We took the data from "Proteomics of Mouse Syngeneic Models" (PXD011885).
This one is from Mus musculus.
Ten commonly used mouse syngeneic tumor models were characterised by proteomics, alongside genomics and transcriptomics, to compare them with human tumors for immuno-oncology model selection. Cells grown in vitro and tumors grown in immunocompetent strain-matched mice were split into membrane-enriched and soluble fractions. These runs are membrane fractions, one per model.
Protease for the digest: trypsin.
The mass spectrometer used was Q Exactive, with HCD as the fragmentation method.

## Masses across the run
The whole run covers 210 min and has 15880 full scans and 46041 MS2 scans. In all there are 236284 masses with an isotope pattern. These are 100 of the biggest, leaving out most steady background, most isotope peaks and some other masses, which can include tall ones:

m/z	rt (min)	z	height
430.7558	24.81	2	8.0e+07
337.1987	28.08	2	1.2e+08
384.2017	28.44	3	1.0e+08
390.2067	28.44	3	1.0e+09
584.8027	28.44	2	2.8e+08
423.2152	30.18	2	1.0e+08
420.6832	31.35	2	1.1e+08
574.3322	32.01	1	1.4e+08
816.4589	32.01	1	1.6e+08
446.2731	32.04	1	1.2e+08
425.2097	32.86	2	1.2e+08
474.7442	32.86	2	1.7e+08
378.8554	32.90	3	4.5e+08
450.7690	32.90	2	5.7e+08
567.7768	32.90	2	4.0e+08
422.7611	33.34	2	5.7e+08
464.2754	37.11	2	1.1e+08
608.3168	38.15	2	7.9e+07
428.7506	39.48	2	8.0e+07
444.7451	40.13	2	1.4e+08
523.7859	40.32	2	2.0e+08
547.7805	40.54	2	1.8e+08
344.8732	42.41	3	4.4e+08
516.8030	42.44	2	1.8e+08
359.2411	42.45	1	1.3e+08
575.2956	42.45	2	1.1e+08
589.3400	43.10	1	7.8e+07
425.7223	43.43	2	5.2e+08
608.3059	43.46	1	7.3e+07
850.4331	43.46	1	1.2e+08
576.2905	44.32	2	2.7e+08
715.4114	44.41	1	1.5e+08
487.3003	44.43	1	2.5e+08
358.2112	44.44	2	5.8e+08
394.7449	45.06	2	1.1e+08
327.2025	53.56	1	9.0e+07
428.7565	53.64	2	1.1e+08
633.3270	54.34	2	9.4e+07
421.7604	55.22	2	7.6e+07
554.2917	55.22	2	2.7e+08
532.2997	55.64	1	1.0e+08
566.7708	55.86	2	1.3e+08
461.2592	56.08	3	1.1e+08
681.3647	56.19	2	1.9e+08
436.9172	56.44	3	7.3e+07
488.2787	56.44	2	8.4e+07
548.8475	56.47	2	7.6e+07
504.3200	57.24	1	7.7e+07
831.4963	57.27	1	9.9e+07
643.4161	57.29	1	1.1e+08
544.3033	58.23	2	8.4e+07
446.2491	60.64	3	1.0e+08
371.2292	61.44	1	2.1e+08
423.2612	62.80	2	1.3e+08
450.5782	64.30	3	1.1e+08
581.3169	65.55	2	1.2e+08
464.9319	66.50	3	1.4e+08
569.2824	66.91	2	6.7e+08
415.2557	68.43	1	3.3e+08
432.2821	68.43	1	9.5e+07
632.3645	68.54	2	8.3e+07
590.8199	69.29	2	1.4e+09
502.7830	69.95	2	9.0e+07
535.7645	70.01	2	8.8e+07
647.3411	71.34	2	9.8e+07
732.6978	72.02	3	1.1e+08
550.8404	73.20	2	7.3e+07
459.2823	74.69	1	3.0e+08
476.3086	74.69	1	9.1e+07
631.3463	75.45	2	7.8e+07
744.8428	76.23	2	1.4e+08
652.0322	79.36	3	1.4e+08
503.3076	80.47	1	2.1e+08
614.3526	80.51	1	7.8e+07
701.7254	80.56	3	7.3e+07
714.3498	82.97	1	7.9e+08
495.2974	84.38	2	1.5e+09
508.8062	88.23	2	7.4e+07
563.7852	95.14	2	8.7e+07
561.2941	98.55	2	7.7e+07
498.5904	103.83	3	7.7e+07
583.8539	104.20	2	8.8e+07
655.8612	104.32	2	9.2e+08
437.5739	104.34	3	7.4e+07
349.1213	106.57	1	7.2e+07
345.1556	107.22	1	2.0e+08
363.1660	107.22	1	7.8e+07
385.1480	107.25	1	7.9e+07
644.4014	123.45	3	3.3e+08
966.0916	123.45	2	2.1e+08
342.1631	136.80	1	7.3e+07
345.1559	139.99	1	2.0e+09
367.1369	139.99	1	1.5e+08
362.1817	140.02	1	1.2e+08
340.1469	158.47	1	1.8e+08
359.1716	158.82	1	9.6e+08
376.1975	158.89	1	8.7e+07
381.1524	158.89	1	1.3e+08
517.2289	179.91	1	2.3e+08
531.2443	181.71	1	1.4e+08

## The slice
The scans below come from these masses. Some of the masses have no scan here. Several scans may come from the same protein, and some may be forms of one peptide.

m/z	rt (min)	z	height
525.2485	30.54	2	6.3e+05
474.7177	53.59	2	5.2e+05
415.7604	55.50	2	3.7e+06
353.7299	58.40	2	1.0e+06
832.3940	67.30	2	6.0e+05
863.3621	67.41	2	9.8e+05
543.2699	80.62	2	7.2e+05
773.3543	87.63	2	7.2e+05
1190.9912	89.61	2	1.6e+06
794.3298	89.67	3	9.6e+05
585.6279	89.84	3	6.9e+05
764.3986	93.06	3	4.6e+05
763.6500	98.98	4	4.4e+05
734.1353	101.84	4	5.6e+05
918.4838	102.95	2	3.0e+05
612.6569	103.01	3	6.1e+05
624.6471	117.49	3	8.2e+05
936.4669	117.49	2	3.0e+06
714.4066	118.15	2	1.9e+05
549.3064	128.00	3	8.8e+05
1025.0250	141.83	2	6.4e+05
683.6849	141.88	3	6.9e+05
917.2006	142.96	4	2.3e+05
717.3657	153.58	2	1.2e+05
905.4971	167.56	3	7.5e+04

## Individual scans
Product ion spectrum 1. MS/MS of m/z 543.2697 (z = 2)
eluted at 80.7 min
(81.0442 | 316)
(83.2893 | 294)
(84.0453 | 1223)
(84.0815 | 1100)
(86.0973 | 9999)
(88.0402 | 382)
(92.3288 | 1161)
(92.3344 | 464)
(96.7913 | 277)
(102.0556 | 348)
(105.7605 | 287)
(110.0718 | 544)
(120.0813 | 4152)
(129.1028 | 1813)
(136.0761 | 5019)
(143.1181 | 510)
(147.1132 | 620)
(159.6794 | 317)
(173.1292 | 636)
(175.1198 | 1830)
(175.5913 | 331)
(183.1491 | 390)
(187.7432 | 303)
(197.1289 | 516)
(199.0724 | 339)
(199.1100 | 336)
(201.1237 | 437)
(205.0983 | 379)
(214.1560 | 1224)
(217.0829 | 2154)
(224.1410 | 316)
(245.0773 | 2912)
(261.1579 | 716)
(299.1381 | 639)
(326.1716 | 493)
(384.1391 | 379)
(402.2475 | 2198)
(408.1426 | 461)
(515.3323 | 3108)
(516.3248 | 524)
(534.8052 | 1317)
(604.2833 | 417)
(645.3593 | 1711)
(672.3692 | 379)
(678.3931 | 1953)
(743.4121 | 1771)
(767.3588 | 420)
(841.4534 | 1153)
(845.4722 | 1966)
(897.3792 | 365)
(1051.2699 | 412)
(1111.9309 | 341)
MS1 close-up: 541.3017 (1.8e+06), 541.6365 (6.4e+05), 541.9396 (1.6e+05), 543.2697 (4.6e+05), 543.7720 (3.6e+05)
Peak annotations:
| m/z | ion |
|---|---|
| 175.1198 | y1 |
| 402.2475 | y4 |
| 515.3323 | y5 |
| 678.3931 | y6 |
| 841.4534 | y7 |
| 245.0773 | b2 |
| 408.1426 | b3 |
| 88.0402 | a1 |
| 217.0829 | a2 |
| 84.0453 | immonium E-H2O |
| 86.0973 | immonium L/I |
| 102.0556 | immonium E |
| 136.0761 | immonium Y |
Hits:
- DEYYLGGLR 99%

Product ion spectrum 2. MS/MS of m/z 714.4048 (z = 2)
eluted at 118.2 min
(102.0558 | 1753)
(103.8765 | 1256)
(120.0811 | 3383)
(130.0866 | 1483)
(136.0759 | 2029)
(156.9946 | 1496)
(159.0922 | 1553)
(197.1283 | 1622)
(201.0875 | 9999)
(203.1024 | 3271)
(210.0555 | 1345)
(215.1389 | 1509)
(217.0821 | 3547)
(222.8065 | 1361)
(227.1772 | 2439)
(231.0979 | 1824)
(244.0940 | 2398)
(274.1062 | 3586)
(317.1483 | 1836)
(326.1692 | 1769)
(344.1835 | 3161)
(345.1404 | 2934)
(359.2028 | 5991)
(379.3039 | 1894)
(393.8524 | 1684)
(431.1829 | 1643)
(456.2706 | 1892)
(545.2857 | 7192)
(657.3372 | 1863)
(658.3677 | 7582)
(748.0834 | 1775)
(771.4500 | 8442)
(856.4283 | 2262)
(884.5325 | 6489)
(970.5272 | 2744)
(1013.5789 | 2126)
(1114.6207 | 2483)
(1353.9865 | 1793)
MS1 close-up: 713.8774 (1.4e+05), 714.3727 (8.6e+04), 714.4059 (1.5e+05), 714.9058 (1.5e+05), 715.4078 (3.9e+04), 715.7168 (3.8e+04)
Peak annotations:
| m/z | ion |
|---|---|
| 203.1024 | y2 |
| 359.2028 | y3 |
| 545.2857 | y4 |
| 658.3677 | y5 |
| 771.4500 | y6 |
| 884.5325 | y7 |
| 1013.5789 | y8 |
| 1114.6207 | y9 |
| 201.0875 | b2 |
| 657.3372 | b6 |
| 197.1283 | int(IT-H2O) |
| 215.1389 | int(IT) |
| 227.1772 | int(LI) |
| 231.0979 | int(TE) |
| 326.1692 | int(EIT-H2O) |
| 344.1835 | int(EIT) |
| 456.2706 | int(LWR) |
| 102.0558 | immonium E |
| 159.0922 | immonium W |
Hits:
- AEITELILWRPS 99%

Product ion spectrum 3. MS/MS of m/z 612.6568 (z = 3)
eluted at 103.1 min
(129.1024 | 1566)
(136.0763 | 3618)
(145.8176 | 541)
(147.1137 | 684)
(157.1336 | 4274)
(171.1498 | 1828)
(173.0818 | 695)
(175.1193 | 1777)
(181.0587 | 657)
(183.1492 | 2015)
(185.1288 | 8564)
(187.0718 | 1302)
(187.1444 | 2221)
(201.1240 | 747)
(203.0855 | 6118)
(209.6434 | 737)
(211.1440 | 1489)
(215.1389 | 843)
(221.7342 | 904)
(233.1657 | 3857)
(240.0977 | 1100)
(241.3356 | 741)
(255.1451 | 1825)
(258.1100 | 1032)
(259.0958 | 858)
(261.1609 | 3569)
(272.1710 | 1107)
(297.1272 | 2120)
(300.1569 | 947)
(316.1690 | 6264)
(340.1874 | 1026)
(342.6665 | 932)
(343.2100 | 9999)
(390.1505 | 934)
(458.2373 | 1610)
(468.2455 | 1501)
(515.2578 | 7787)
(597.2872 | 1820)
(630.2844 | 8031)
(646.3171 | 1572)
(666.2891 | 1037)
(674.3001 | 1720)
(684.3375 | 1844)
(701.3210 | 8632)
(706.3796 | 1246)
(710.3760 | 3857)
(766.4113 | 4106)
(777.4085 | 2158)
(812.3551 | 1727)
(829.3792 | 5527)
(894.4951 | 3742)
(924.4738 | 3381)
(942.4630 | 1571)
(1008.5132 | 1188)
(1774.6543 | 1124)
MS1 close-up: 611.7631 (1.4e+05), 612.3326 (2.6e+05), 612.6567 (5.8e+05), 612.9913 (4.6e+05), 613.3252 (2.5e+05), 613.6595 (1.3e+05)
Peak annotations:
| m/z | ion |
|---|---|
| 175.1193 | y1 |
| 272.1710 | y2 |
| 343.2100 | y3 |
| 458.2373 | y4 |
| 515.2578 | y5 |
| 630.2844 | y6 |
| 701.3210 | y7 |
| 829.3792 | y8 |
| 942.4630 | y9 |
| 185.1288 | b2 |
| 894.4951 | b8 |
| 255.1451 | y2-NH3 |
| 812.3551 | y8-NH3 |
| 157.1336 | a2 |
| 183.1492 | int(LP-CO) |
| 187.0718 | int(AD) |
| 211.1440 | int(LP) |
| 240.0977 | int(EQ-H2O) |
| 258.1100 | int(EQ) |
| 340.1874 | int(PLE) |
| 468.2455 | int(PLEQ) |
| 597.2872 | int(PLEQE) |
| 710.3760 | int(PLEQEL) |
Hits:
- ALLPLEQELQADGDAPR 99%

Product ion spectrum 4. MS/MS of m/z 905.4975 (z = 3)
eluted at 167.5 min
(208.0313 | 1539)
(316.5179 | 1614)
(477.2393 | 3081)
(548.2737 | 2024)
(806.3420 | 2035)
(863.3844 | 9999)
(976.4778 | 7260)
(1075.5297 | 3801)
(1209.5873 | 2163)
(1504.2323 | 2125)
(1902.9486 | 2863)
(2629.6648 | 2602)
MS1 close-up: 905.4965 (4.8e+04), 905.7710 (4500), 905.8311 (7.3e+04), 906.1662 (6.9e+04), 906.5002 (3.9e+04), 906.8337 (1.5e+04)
Peak annotations:
| m/z | ion |
|---|---|
| 477.2393 | y4 |
| 548.2737 | y5 |
| 863.3844 | y8 |
| 976.4778 | y9 |
| 1075.5297 | y10 |
Hits:
- DTLQLLLLYQDPLLVLGEEATNSR 60%

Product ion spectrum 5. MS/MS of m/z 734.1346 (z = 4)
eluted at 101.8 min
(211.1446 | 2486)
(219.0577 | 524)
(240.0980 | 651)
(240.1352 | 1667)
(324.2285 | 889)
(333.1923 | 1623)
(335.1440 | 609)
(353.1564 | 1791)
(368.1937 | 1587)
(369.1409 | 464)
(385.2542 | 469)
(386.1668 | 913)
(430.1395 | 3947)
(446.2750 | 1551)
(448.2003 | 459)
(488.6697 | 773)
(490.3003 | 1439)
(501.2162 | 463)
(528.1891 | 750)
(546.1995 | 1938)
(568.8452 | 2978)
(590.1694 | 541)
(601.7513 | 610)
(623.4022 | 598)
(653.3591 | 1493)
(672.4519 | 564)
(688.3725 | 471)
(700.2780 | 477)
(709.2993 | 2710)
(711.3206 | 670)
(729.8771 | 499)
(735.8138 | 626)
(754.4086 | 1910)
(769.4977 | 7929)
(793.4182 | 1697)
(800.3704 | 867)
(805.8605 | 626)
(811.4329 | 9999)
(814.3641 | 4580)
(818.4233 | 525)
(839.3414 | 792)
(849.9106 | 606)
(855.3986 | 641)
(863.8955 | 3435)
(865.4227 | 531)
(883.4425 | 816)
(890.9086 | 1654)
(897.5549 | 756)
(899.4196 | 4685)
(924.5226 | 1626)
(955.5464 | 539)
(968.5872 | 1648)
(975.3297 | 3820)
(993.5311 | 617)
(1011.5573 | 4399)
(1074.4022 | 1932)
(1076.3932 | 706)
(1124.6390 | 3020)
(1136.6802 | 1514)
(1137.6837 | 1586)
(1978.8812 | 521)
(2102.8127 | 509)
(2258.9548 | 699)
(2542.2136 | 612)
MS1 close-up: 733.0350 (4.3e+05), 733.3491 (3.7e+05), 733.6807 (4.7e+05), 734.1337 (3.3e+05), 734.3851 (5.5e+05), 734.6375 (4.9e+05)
Peak annotations:
| m/z | ion |
|---|---|
| 333.1923 | y2 |
| 446.2750 | y3 |
| 672.4519 | y5 |
| 769.4977 | y6 |
| 385.2542 | y6^2 |
| 897.5549 | y7 |
| 968.5872 | y8 |
| 1136.6802 | y10 |
| 568.8452 | y10^2 |
| 353.1564 | b3 |
| 839.3414 | b7 |
| 709.2993 | b12^2 |
| 814.3641 | b14^2 |
| 863.8955 | b15^2 |
| 899.4196 | b16^2 |
| 335.1440 | b3-H2O |
| 805.8605 | b14-NH3^2 |
| 890.9086 | b16-NH3^2 |
| 729.8771 | p-NH3^4 |
| 240.1352 | int(APA) |
| 324.2285 | int(PLL) |
| 368.1937 | int(PAAQ) |
| 1137.6837 | y10 13C |
Hits:
- SQHWGNEPNEHTPLVAPAAQPLLLWK 90%

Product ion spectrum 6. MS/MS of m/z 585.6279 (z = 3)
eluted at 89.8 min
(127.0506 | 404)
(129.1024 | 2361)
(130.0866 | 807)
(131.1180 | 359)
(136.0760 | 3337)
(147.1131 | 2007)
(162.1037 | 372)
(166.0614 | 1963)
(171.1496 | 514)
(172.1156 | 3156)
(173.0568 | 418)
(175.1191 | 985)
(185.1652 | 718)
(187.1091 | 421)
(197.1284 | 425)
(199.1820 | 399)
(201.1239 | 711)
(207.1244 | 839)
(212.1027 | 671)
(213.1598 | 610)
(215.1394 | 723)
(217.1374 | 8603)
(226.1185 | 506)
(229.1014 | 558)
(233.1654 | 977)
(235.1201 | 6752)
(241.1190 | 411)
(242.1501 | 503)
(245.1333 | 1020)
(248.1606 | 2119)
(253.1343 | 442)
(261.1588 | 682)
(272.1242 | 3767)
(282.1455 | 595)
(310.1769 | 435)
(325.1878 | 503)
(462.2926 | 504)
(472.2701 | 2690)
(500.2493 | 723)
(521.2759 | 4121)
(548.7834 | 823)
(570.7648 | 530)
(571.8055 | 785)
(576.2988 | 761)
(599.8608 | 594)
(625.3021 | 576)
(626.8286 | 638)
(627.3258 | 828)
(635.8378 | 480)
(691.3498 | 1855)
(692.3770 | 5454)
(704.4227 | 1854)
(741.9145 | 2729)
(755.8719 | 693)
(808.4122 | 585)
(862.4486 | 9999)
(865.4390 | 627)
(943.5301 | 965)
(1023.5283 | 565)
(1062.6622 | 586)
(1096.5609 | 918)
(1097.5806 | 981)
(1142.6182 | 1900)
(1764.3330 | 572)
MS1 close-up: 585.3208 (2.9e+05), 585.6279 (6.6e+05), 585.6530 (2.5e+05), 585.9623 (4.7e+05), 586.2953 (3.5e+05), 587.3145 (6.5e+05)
Peak annotations:
| m/z | ion |
|---|---|
| 147.1131 | y1 |
| 310.1769 | y2 |
| 521.2759 | y4 |
| 862.4486 | y7 |
| 1096.5609 | y9 |
| 548.7834 | y9^2 |
| 691.3498 | y12^2 |
| 755.8719 | y13^2 |
| 245.1333 | b2 |
| 129.1024 | y1-H2O |
| 130.0866 | y1-NH3 |
| 217.1374 | a2 |
| 325.1878 | int(LPN) |
| 576.2988 | int(PHPML) |
| 136.0760 | immonium Y |
Hits:
- MLEGLDPHPMLPNYK 99%

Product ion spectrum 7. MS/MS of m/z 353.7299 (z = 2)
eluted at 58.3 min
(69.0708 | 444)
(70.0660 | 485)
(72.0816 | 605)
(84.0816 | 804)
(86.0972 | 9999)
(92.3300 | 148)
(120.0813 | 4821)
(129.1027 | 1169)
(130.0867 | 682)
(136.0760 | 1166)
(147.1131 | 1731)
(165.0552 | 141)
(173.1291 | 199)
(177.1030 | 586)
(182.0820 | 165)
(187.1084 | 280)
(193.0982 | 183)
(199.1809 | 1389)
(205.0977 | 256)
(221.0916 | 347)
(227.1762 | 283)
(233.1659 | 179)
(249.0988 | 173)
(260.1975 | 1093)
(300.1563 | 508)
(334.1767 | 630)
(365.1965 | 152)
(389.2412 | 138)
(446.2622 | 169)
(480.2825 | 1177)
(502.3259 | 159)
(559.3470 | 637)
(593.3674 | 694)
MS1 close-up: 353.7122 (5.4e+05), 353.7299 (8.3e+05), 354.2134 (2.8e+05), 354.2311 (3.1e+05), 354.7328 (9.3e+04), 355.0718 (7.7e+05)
Peak annotations: nothing assigned
Hits: no reliable match

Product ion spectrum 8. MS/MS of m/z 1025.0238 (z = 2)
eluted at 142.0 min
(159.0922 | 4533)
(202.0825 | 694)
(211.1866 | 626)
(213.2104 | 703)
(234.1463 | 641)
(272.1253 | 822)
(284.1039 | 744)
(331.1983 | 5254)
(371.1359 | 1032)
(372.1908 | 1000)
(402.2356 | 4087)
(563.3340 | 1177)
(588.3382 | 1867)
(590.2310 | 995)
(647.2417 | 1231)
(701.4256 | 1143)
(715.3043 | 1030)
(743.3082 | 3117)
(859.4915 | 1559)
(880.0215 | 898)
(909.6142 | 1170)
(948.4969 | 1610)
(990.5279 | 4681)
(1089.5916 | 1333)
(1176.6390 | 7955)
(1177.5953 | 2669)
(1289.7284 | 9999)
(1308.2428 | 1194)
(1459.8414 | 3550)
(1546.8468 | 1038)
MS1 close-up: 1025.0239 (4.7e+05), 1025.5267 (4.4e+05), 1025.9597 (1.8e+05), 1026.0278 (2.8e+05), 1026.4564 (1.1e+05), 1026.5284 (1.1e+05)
Peak annotations:
| m/z | ion |
|---|---|
| 234.1463 | y2 |
| 331.1983 | y3 |
| 402.2356 | y4 |
| 588.3382 | y6 |
| 701.4256 | y7 |
| 859.4915 | y9 |
| 990.5279 | y10 |
| 1089.5916 | y11 |
| 1176.6390 | y12 |
| 1289.7284 | y13 |
| 1459.8414 | y15 |
| 1546.8468 | y16 |
| 590.2310 | b5 |
| 647.2417 | b6 |
| 371.1359 | b3-H2O |
| 743.3082 | b7-NH3 |
| 202.0825 | int(NS) |
| 372.1908 | int(NSGI) |
| 159.0922 | immonium W |
Hits:
- DSWNSGIISVMSALSVAPSK 99%

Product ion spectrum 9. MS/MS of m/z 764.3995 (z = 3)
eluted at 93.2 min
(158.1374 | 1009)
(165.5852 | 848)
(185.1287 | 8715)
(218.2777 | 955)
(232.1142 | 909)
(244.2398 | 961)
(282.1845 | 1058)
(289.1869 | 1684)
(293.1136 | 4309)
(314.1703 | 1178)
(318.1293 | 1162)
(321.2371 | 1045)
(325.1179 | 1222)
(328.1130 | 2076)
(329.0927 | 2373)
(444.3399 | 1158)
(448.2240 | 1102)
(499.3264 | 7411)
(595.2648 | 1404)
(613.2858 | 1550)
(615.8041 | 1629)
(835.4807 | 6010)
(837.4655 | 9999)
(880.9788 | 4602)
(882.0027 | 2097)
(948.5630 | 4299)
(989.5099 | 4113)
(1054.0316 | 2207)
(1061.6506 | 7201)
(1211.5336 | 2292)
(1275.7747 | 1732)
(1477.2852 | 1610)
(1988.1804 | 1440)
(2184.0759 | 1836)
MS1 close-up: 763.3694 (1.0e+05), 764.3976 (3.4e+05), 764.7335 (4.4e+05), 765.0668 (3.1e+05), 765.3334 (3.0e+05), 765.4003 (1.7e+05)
Peak annotations:
| m/z | ion |
|---|---|
| 289.1869 | y3 |
| 499.3264 | y5 |
| 835.4807 | y8 |
| 948.5630 | y9 |
| 1061.6506 | y10 |
| 1275.7747 | y12 |
| 837.4655 | y16^2 |
| 880.9788 | y17^2 |
| 989.5099 | y19^2 |
| 1054.0316 | y20^2 |
| 185.1287 | b2 |
| 314.1703 | b3 |
| 328.1130 | int(PDD) |
| 613.2858 | int(PDDATI) |
Hits:
- ALEGC(cam)SPDDATILLAHQPLAAK 90%

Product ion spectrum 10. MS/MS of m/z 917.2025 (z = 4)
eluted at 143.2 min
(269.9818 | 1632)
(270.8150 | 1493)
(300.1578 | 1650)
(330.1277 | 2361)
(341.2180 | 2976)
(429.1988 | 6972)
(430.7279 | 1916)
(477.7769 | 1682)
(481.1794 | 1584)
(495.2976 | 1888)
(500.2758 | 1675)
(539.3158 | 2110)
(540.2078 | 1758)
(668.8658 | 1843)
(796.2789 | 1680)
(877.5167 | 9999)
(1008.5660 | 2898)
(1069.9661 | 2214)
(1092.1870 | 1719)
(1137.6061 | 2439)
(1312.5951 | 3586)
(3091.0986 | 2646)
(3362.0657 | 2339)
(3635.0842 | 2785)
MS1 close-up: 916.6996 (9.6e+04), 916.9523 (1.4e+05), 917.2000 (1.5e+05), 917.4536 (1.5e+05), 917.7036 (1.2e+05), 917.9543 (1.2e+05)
Peak annotations:
| m/z | ion |
|---|---|
| 341.2180 | y3 |
| 539.3158 | y5 |
| 877.5167 | y8 |
| 1008.5660 | y9 |
| 1137.6061 | y10 |
| 330.1277 | b3 |
| 429.1988 | b4 |
| 300.1578 | int(GLE) |
Hits:
- AEEVVPPAMYQFSQYVC(cam)QQTGLEMPQLPTPPK via the M+2 peak 60%

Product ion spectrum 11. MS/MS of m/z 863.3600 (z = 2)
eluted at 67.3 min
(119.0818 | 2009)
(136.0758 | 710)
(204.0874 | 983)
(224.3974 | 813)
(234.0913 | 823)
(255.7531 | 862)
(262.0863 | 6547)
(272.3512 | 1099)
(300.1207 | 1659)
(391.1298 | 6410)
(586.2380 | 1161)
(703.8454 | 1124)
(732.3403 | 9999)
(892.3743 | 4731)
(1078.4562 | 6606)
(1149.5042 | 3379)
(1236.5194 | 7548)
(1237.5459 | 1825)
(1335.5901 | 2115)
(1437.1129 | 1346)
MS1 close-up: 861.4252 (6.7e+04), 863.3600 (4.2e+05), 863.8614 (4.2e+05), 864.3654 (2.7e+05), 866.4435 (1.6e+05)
Peak annotations:
| m/z | ion |
|---|---|
| 732.3403 | y6 |
| 892.3743 | y7 |
| 1078.4562 | y8 |
| 1149.5042 | y9 |
| 1236.5194 | y10 |
| 1335.5901 | y11 |
| 262.0863 | b2 |
| 391.1298 | b3 |
| 234.0913 | a2 |
| 586.2380 | int(PTEEE) |
Hits:
- TC(cam)EVSAWC(cam)PTEEEK 99%

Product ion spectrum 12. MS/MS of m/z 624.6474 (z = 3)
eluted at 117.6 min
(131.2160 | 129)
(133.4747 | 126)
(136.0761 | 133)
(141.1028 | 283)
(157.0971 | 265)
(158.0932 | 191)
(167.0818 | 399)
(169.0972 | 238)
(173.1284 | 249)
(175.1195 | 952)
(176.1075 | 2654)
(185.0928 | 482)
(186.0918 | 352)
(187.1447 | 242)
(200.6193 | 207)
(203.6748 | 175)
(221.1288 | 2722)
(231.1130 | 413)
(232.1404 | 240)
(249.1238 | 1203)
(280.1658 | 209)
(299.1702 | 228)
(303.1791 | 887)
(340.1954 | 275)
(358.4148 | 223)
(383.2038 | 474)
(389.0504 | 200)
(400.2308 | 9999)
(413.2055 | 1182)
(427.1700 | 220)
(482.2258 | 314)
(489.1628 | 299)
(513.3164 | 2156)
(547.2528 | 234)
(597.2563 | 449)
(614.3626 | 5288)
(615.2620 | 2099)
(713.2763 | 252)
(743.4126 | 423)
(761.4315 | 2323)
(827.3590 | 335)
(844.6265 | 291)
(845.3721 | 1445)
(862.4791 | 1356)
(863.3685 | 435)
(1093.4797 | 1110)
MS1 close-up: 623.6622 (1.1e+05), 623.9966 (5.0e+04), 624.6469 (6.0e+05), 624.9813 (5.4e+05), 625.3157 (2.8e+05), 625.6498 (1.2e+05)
Peak annotations:
| m/z | ion |
|---|---|
| 175.1195 | y1 |
| 232.1404 | y2 |
| 303.1791 | y3 |
| 400.2308 | y4 |
| 200.6193 | y4^2 |
| 513.3164 | y5 |
| 614.3626 | y6 |
| 761.4315 | y7 |
| 862.4791 | y8 |
| 249.1238 | b2 |
| 158.0932 | y1-NH3 |
| 383.2038 | y4-NH3 |
| 299.1702 | y6-NH3^2 |
| 231.1130 | b2-H2O |
| 845.3721 | b8-H2O |
| 1093.4797 | b10-H2O |
| 221.1288 | a2 |
| 141.1028 | int(PA-CO) |
| 157.0971 | int(PS-CO) |
| 167.0818 | int(PS-H2O) |
| 169.0972 | int(PA) |
| 185.0928 | int(PS) |
| 413.2055 | int(PSLD) |
| 615.2620 | int(PSLDSD) |
Hits:
- FTPSLDSDFTFTLPAGR 99%

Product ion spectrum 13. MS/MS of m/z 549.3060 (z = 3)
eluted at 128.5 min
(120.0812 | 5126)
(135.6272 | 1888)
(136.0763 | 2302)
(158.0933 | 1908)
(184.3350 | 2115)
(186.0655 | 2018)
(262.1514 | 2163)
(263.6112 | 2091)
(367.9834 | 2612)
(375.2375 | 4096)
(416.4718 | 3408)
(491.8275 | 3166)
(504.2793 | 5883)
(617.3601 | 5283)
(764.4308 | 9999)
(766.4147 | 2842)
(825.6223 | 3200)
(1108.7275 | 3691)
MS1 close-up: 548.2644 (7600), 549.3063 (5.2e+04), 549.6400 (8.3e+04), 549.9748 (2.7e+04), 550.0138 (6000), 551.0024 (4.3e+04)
Peak annotations:
| m/z | ion |
|---|---|
| 262.1514 | y2 |
| 375.2375 | y3 |
| 504.2793 | y4 |
| 617.3601 | y5 |
| 764.4308 | y6 |
| 766.4147 | y13^2 |
| 158.0933 | a2 |
| 120.0812 | immonium F |
Hits:
- NAININELFIEISR 90%

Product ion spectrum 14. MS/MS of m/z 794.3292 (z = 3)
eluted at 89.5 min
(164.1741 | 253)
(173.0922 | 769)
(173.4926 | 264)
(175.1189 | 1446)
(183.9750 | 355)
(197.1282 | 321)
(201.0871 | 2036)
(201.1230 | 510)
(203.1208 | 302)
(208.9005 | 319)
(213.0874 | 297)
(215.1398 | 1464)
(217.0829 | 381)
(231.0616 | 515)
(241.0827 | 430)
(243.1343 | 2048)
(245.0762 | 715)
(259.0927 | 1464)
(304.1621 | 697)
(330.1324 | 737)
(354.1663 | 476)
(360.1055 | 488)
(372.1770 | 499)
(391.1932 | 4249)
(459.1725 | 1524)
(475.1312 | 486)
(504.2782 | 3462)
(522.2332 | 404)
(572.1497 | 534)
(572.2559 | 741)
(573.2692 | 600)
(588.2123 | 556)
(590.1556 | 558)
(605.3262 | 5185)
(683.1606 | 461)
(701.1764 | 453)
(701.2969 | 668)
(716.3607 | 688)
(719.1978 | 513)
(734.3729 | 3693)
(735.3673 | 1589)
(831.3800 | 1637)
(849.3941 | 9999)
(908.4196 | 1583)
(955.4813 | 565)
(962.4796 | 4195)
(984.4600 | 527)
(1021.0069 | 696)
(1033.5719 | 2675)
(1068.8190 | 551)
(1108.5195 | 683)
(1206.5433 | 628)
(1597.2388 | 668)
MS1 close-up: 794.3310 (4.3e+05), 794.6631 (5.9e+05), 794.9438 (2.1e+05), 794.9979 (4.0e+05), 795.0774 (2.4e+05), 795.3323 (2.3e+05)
Peak annotations:
| m/z | ion |
|---|---|
| 175.1189 | y1 |
| 304.1621 | y2 |
| 391.1932 | y3 |
| 504.2782 | y4 |
| 605.3262 | y5 |
| 734.3729 | y6 |
| 849.3941 | y7 |
| 962.4796 | y8 |
| 1206.5433 | y10 |
| 201.0871 | b2 |
| 330.1324 | b3 |
| 459.1725 | b4 |
| 572.2559 | b5 |
| 701.2969 | b6 |
| 716.3607 | y6-H2O |
| 831.3800 | y7-H2O |
| 173.0922 | a2 |
| 197.1282 | int(TL-H2O) |
| 201.1230 | int(LS) |
| 215.1398 | int(TL) |
| 217.0829 | int(SE) |
| 231.0616 | int(DD) |
| 241.0827 | int(EE-H2O) |
| 243.1343 | int(EL) |
| 245.0762 | int(ED) |
| 259.0927 | int(EE) |
| 354.1663 | int(EEL-H2O) |
| 360.1055 | int(EDD) |
| 372.1770 | int(EEL) |
| 475.1312 | int(EDDD) |
Hits:
- AEEELEEDDDDELDETLSER 99%

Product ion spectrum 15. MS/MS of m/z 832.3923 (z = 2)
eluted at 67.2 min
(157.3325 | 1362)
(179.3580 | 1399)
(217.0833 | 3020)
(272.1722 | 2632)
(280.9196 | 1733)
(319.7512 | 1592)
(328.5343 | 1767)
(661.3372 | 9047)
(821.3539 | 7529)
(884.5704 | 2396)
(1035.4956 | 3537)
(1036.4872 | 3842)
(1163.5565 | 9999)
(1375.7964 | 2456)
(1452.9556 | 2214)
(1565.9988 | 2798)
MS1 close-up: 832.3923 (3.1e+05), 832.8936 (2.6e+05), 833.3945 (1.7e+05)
Peak annotations:
| m/z | ion |
|---|---|
| 272.1722 | y2 |
| 661.3372 | y5 |
| 821.3539 | y6 |
| 1035.4956 | y8 |
| 1163.5565 | y9 |
| 217.0833 | b2 |
Hits:
- SEGQVQTLC(cam)PEYPR 90%

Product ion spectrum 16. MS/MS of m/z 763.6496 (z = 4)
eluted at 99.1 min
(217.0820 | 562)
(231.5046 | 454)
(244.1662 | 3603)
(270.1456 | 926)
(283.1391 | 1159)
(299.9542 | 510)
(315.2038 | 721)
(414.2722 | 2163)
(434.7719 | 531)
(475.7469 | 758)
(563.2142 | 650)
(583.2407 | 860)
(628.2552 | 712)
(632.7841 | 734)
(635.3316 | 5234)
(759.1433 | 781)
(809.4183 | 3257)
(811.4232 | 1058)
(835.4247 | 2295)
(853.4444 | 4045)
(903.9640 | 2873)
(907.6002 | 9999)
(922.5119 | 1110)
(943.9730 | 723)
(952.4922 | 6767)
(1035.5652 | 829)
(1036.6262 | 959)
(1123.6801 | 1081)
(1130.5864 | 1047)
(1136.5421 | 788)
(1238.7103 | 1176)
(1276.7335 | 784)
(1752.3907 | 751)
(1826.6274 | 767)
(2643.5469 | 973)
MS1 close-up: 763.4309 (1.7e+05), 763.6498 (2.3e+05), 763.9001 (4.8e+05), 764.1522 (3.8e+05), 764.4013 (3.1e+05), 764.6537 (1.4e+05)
Peak annotations:
| m/z | ion |
|---|---|
| 244.1662 | y2 |
| 315.2038 | y3 |
| 414.2722 | y4 |
| 809.4183 | y7 |
| 922.5119 | y8 |
| 1276.7335 | y11 |
| 811.4232 | y14^2 |
| 903.9640 | y16^2 |
| 952.4922 | y17^2 |
| 635.3316 | y17^3 |
| 853.4444 | b8 |
| 475.7469 | b9^2 |
| 943.9730 | y17-NH3^2 |
| 835.4247 | b8-H2O |
| 1130.5864 | b11-H2O |
| 759.1433 | p-H2O^4 |
| 217.0820 | int(SE) |
| 283.1391 | int(PGQ) |
| 628.2552 | int(PGQSEE) |
Hits:
- LSLSLHDSPPTPGQSEEIQLLHEEVAPK 90%

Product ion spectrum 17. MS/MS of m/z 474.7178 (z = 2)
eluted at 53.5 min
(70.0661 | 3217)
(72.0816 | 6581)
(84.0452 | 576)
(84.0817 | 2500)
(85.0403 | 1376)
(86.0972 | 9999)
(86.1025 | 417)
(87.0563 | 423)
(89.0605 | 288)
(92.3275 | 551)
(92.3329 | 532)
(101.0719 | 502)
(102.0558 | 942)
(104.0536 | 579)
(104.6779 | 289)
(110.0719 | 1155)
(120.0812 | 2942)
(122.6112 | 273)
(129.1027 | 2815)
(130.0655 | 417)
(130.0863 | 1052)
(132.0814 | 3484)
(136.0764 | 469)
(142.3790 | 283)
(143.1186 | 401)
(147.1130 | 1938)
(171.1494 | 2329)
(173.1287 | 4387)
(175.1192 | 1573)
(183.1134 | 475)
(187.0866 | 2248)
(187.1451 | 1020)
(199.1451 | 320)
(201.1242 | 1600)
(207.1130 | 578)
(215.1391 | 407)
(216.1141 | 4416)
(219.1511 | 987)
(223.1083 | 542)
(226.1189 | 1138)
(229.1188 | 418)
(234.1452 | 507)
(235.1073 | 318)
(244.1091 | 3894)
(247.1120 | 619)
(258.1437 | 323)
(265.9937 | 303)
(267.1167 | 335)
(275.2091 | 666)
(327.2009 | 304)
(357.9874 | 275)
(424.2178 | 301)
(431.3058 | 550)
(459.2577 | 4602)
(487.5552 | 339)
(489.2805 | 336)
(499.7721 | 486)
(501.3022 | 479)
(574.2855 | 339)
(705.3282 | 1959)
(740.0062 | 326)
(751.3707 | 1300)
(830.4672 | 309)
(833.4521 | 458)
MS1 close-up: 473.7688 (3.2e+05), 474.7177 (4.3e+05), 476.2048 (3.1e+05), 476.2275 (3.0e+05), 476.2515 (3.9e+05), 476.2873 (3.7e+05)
Peak annotations:
| m/z | ion |
|---|---|
| 147.1130 | y1 |
| 234.1452 | y2 |
| 459.2577 | y4 |
| 574.2855 | y5 |
| 705.3282 | y6 |
| 244.1091 | b2 |
| 129.1027 | y1-H2O |
| 130.0863 | y1-NH3 |
| 216.1141 | a2 |
| 70.0661 | immonium P |
| 84.0452 | immonium Q-NH3 |
| 84.0817 | immonium K-NH3 |
| 101.0719 | immonium Q |
| 104.0536 | immonium M |
Hits:
- GWMDPQSK 99%

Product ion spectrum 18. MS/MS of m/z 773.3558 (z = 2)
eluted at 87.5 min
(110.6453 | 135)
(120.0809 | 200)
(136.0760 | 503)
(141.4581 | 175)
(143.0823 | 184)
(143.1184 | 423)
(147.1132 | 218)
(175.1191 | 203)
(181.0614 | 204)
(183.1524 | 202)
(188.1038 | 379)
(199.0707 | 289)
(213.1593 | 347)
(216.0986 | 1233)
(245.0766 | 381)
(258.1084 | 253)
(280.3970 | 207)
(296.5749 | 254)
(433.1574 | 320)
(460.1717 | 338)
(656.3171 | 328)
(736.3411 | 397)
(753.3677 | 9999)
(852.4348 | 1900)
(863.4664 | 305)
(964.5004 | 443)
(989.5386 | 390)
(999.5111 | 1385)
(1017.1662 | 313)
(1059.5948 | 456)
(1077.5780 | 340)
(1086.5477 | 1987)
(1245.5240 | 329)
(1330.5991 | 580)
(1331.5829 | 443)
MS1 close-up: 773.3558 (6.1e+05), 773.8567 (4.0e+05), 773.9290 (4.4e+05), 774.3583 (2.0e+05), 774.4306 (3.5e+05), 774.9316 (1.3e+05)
Peak annotations:
| m/z | ion |
|---|---|
| 175.1191 | y1 |
| 656.3171 | y5 |
| 753.3677 | y6 |
| 852.4348 | y7 |
| 999.5111 | y8 |
| 1086.5477 | y9 |
| 1330.5991 | y11 |
| 216.0986 | b2 |
| 460.1717 | b4 |
| 736.3411 | y6-NH3 |
| 199.0707 | b2-NH3 |
| 188.1038 | a2 |
| 245.0766 | int(DE) |
| 433.1574 | int(TDES) |
| 120.0809 | immonium F |
| 136.0760 | immonium Y |
Hits:
- NTDESFVPGYNFR 99%

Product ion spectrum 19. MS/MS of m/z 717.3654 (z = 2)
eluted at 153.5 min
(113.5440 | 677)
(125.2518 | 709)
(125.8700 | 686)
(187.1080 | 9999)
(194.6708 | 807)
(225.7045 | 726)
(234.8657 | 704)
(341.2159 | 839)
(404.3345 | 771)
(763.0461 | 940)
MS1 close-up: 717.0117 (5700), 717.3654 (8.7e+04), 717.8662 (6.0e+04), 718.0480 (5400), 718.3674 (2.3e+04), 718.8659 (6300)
Peak annotations:
| m/z | ion |
|---|---|
| 187.1080 | y2 |
| 341.2159 | b3 |
Hits:
- NLLSLFEDSLDPA 60%

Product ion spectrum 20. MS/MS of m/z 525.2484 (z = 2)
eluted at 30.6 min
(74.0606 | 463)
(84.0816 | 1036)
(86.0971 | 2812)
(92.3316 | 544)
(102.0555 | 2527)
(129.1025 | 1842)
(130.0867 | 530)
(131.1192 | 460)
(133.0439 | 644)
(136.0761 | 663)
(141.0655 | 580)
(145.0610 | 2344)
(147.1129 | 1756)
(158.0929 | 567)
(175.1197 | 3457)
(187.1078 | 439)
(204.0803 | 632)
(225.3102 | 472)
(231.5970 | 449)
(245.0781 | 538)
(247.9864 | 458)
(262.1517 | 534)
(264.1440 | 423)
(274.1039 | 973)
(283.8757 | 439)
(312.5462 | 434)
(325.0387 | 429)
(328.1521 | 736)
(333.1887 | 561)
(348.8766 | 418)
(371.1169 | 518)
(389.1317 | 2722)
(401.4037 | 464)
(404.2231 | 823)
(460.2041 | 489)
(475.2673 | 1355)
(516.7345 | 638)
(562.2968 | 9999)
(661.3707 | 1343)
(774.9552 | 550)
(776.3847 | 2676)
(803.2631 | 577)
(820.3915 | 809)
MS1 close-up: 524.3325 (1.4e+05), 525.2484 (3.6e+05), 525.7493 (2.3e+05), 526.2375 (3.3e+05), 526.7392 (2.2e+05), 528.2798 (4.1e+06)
Peak annotations:
| m/z | ion |
|---|---|
| 175.1197 | y1 |
| 262.1517 | y2 |
| 333.1887 | y3 |
| 404.2231 | y4 |
| 475.2673 | y5 |
| 562.2968 | y6 |
| 661.3707 | y7 |
| 776.3847 | y8 |
| 145.0610 | b2 |
| 274.1039 | b3 |
| 389.1317 | b4 |
| 158.0929 | y1-NH3 |
| 371.1169 | b4-H2O |
| 516.7345 | p-NH3^2 |
| 187.1078 | int(VS) |
| 245.0781 | int(ED) |
| 102.0555 | immonium E |
Hits:
- SGEDVSAAASR 99%

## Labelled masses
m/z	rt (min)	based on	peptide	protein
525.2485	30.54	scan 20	SGEDVSAAASR	Clptm1
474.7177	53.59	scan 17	GWMDPQSK	P2rx7
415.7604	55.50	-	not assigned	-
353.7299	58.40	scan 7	not assigned	-
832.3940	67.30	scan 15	SEGQVQTLC(cam)PEYPR	P2rx7
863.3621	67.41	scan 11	TC(cam)EVSAWC(cam)PTEEEK	P2rx7
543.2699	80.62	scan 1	DEYYLGGLR	Pex10
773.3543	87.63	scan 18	NTDESFVPGYNFR	P2rx7
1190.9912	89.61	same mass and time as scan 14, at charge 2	AEEELEEDDDDELDETLSER	Tomm22
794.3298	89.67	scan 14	AEEELEEDDDDELDETLSER	Tomm22
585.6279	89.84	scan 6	MLEGLDPHPMLPNYK	Top2b
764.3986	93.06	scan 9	ALEGC(cam)SPDDATILLAHQPLAAK	Tmppe
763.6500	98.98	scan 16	LSLSLHDSPPTPGQSEEIQLLHEEVAPK	a variant or close relative of P2rx7
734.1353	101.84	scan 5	SQHWGNEPNEHTPLVAPAAQPLLLWK	Mfsd12
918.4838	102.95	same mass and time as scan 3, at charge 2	ALLPLEQELQADGDAPR	Pex10
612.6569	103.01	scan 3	ALLPLEQELQADGDAPR	Pex10
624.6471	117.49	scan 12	FTPSLDSDFTFTLPAGR	Tmed5
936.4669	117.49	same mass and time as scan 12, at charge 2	FTPSLDSDFTFTLPAGR	Tmed5
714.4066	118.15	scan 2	AEITELILWRPS	Tmppe
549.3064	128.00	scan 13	NAININELFIEISR	Rab22a
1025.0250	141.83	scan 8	DSWNSGIISVMSALSVAPSK	Micos13
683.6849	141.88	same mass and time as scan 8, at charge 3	DSWNSGIISVMSALSVAPSK	Micos13
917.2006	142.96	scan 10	AEEVVPPAMYQFSQYVC(cam)QQTGLEMPQLPTPPK via the M+2 peak (uncertain)	Micos13, if the peptide is right
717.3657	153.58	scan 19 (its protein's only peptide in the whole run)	NLLSLFEDSLDPA (uncertain)	Pkmyt1, if the peptide is right (rests on one peptide)
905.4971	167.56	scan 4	DTLQLLLLYQDPLLVLGEEATNSR (uncertain)	P2rx7, if the peptide is right

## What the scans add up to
- Scans 1 and 3: 2 peptides of Peroxisome biogenesis factor 10 (Pex10, B1AUE5). These scans cover residues 16-24 and 107-123 of its 324 residues.
- Scans 2 and 9: 2 peptides of Transmembrane protein with metallophosphoesterase domain (Tmppe, D3Z286). These scans cover residues 348-369 and 436-447 of its 447 residues.
- Scans 11, 15, 16, 17 and 18: 5 peptides of P2X purinoceptor 7 (P2rx7, Q9Z1M0) or of its close relatives. Scan 4 may belong here too.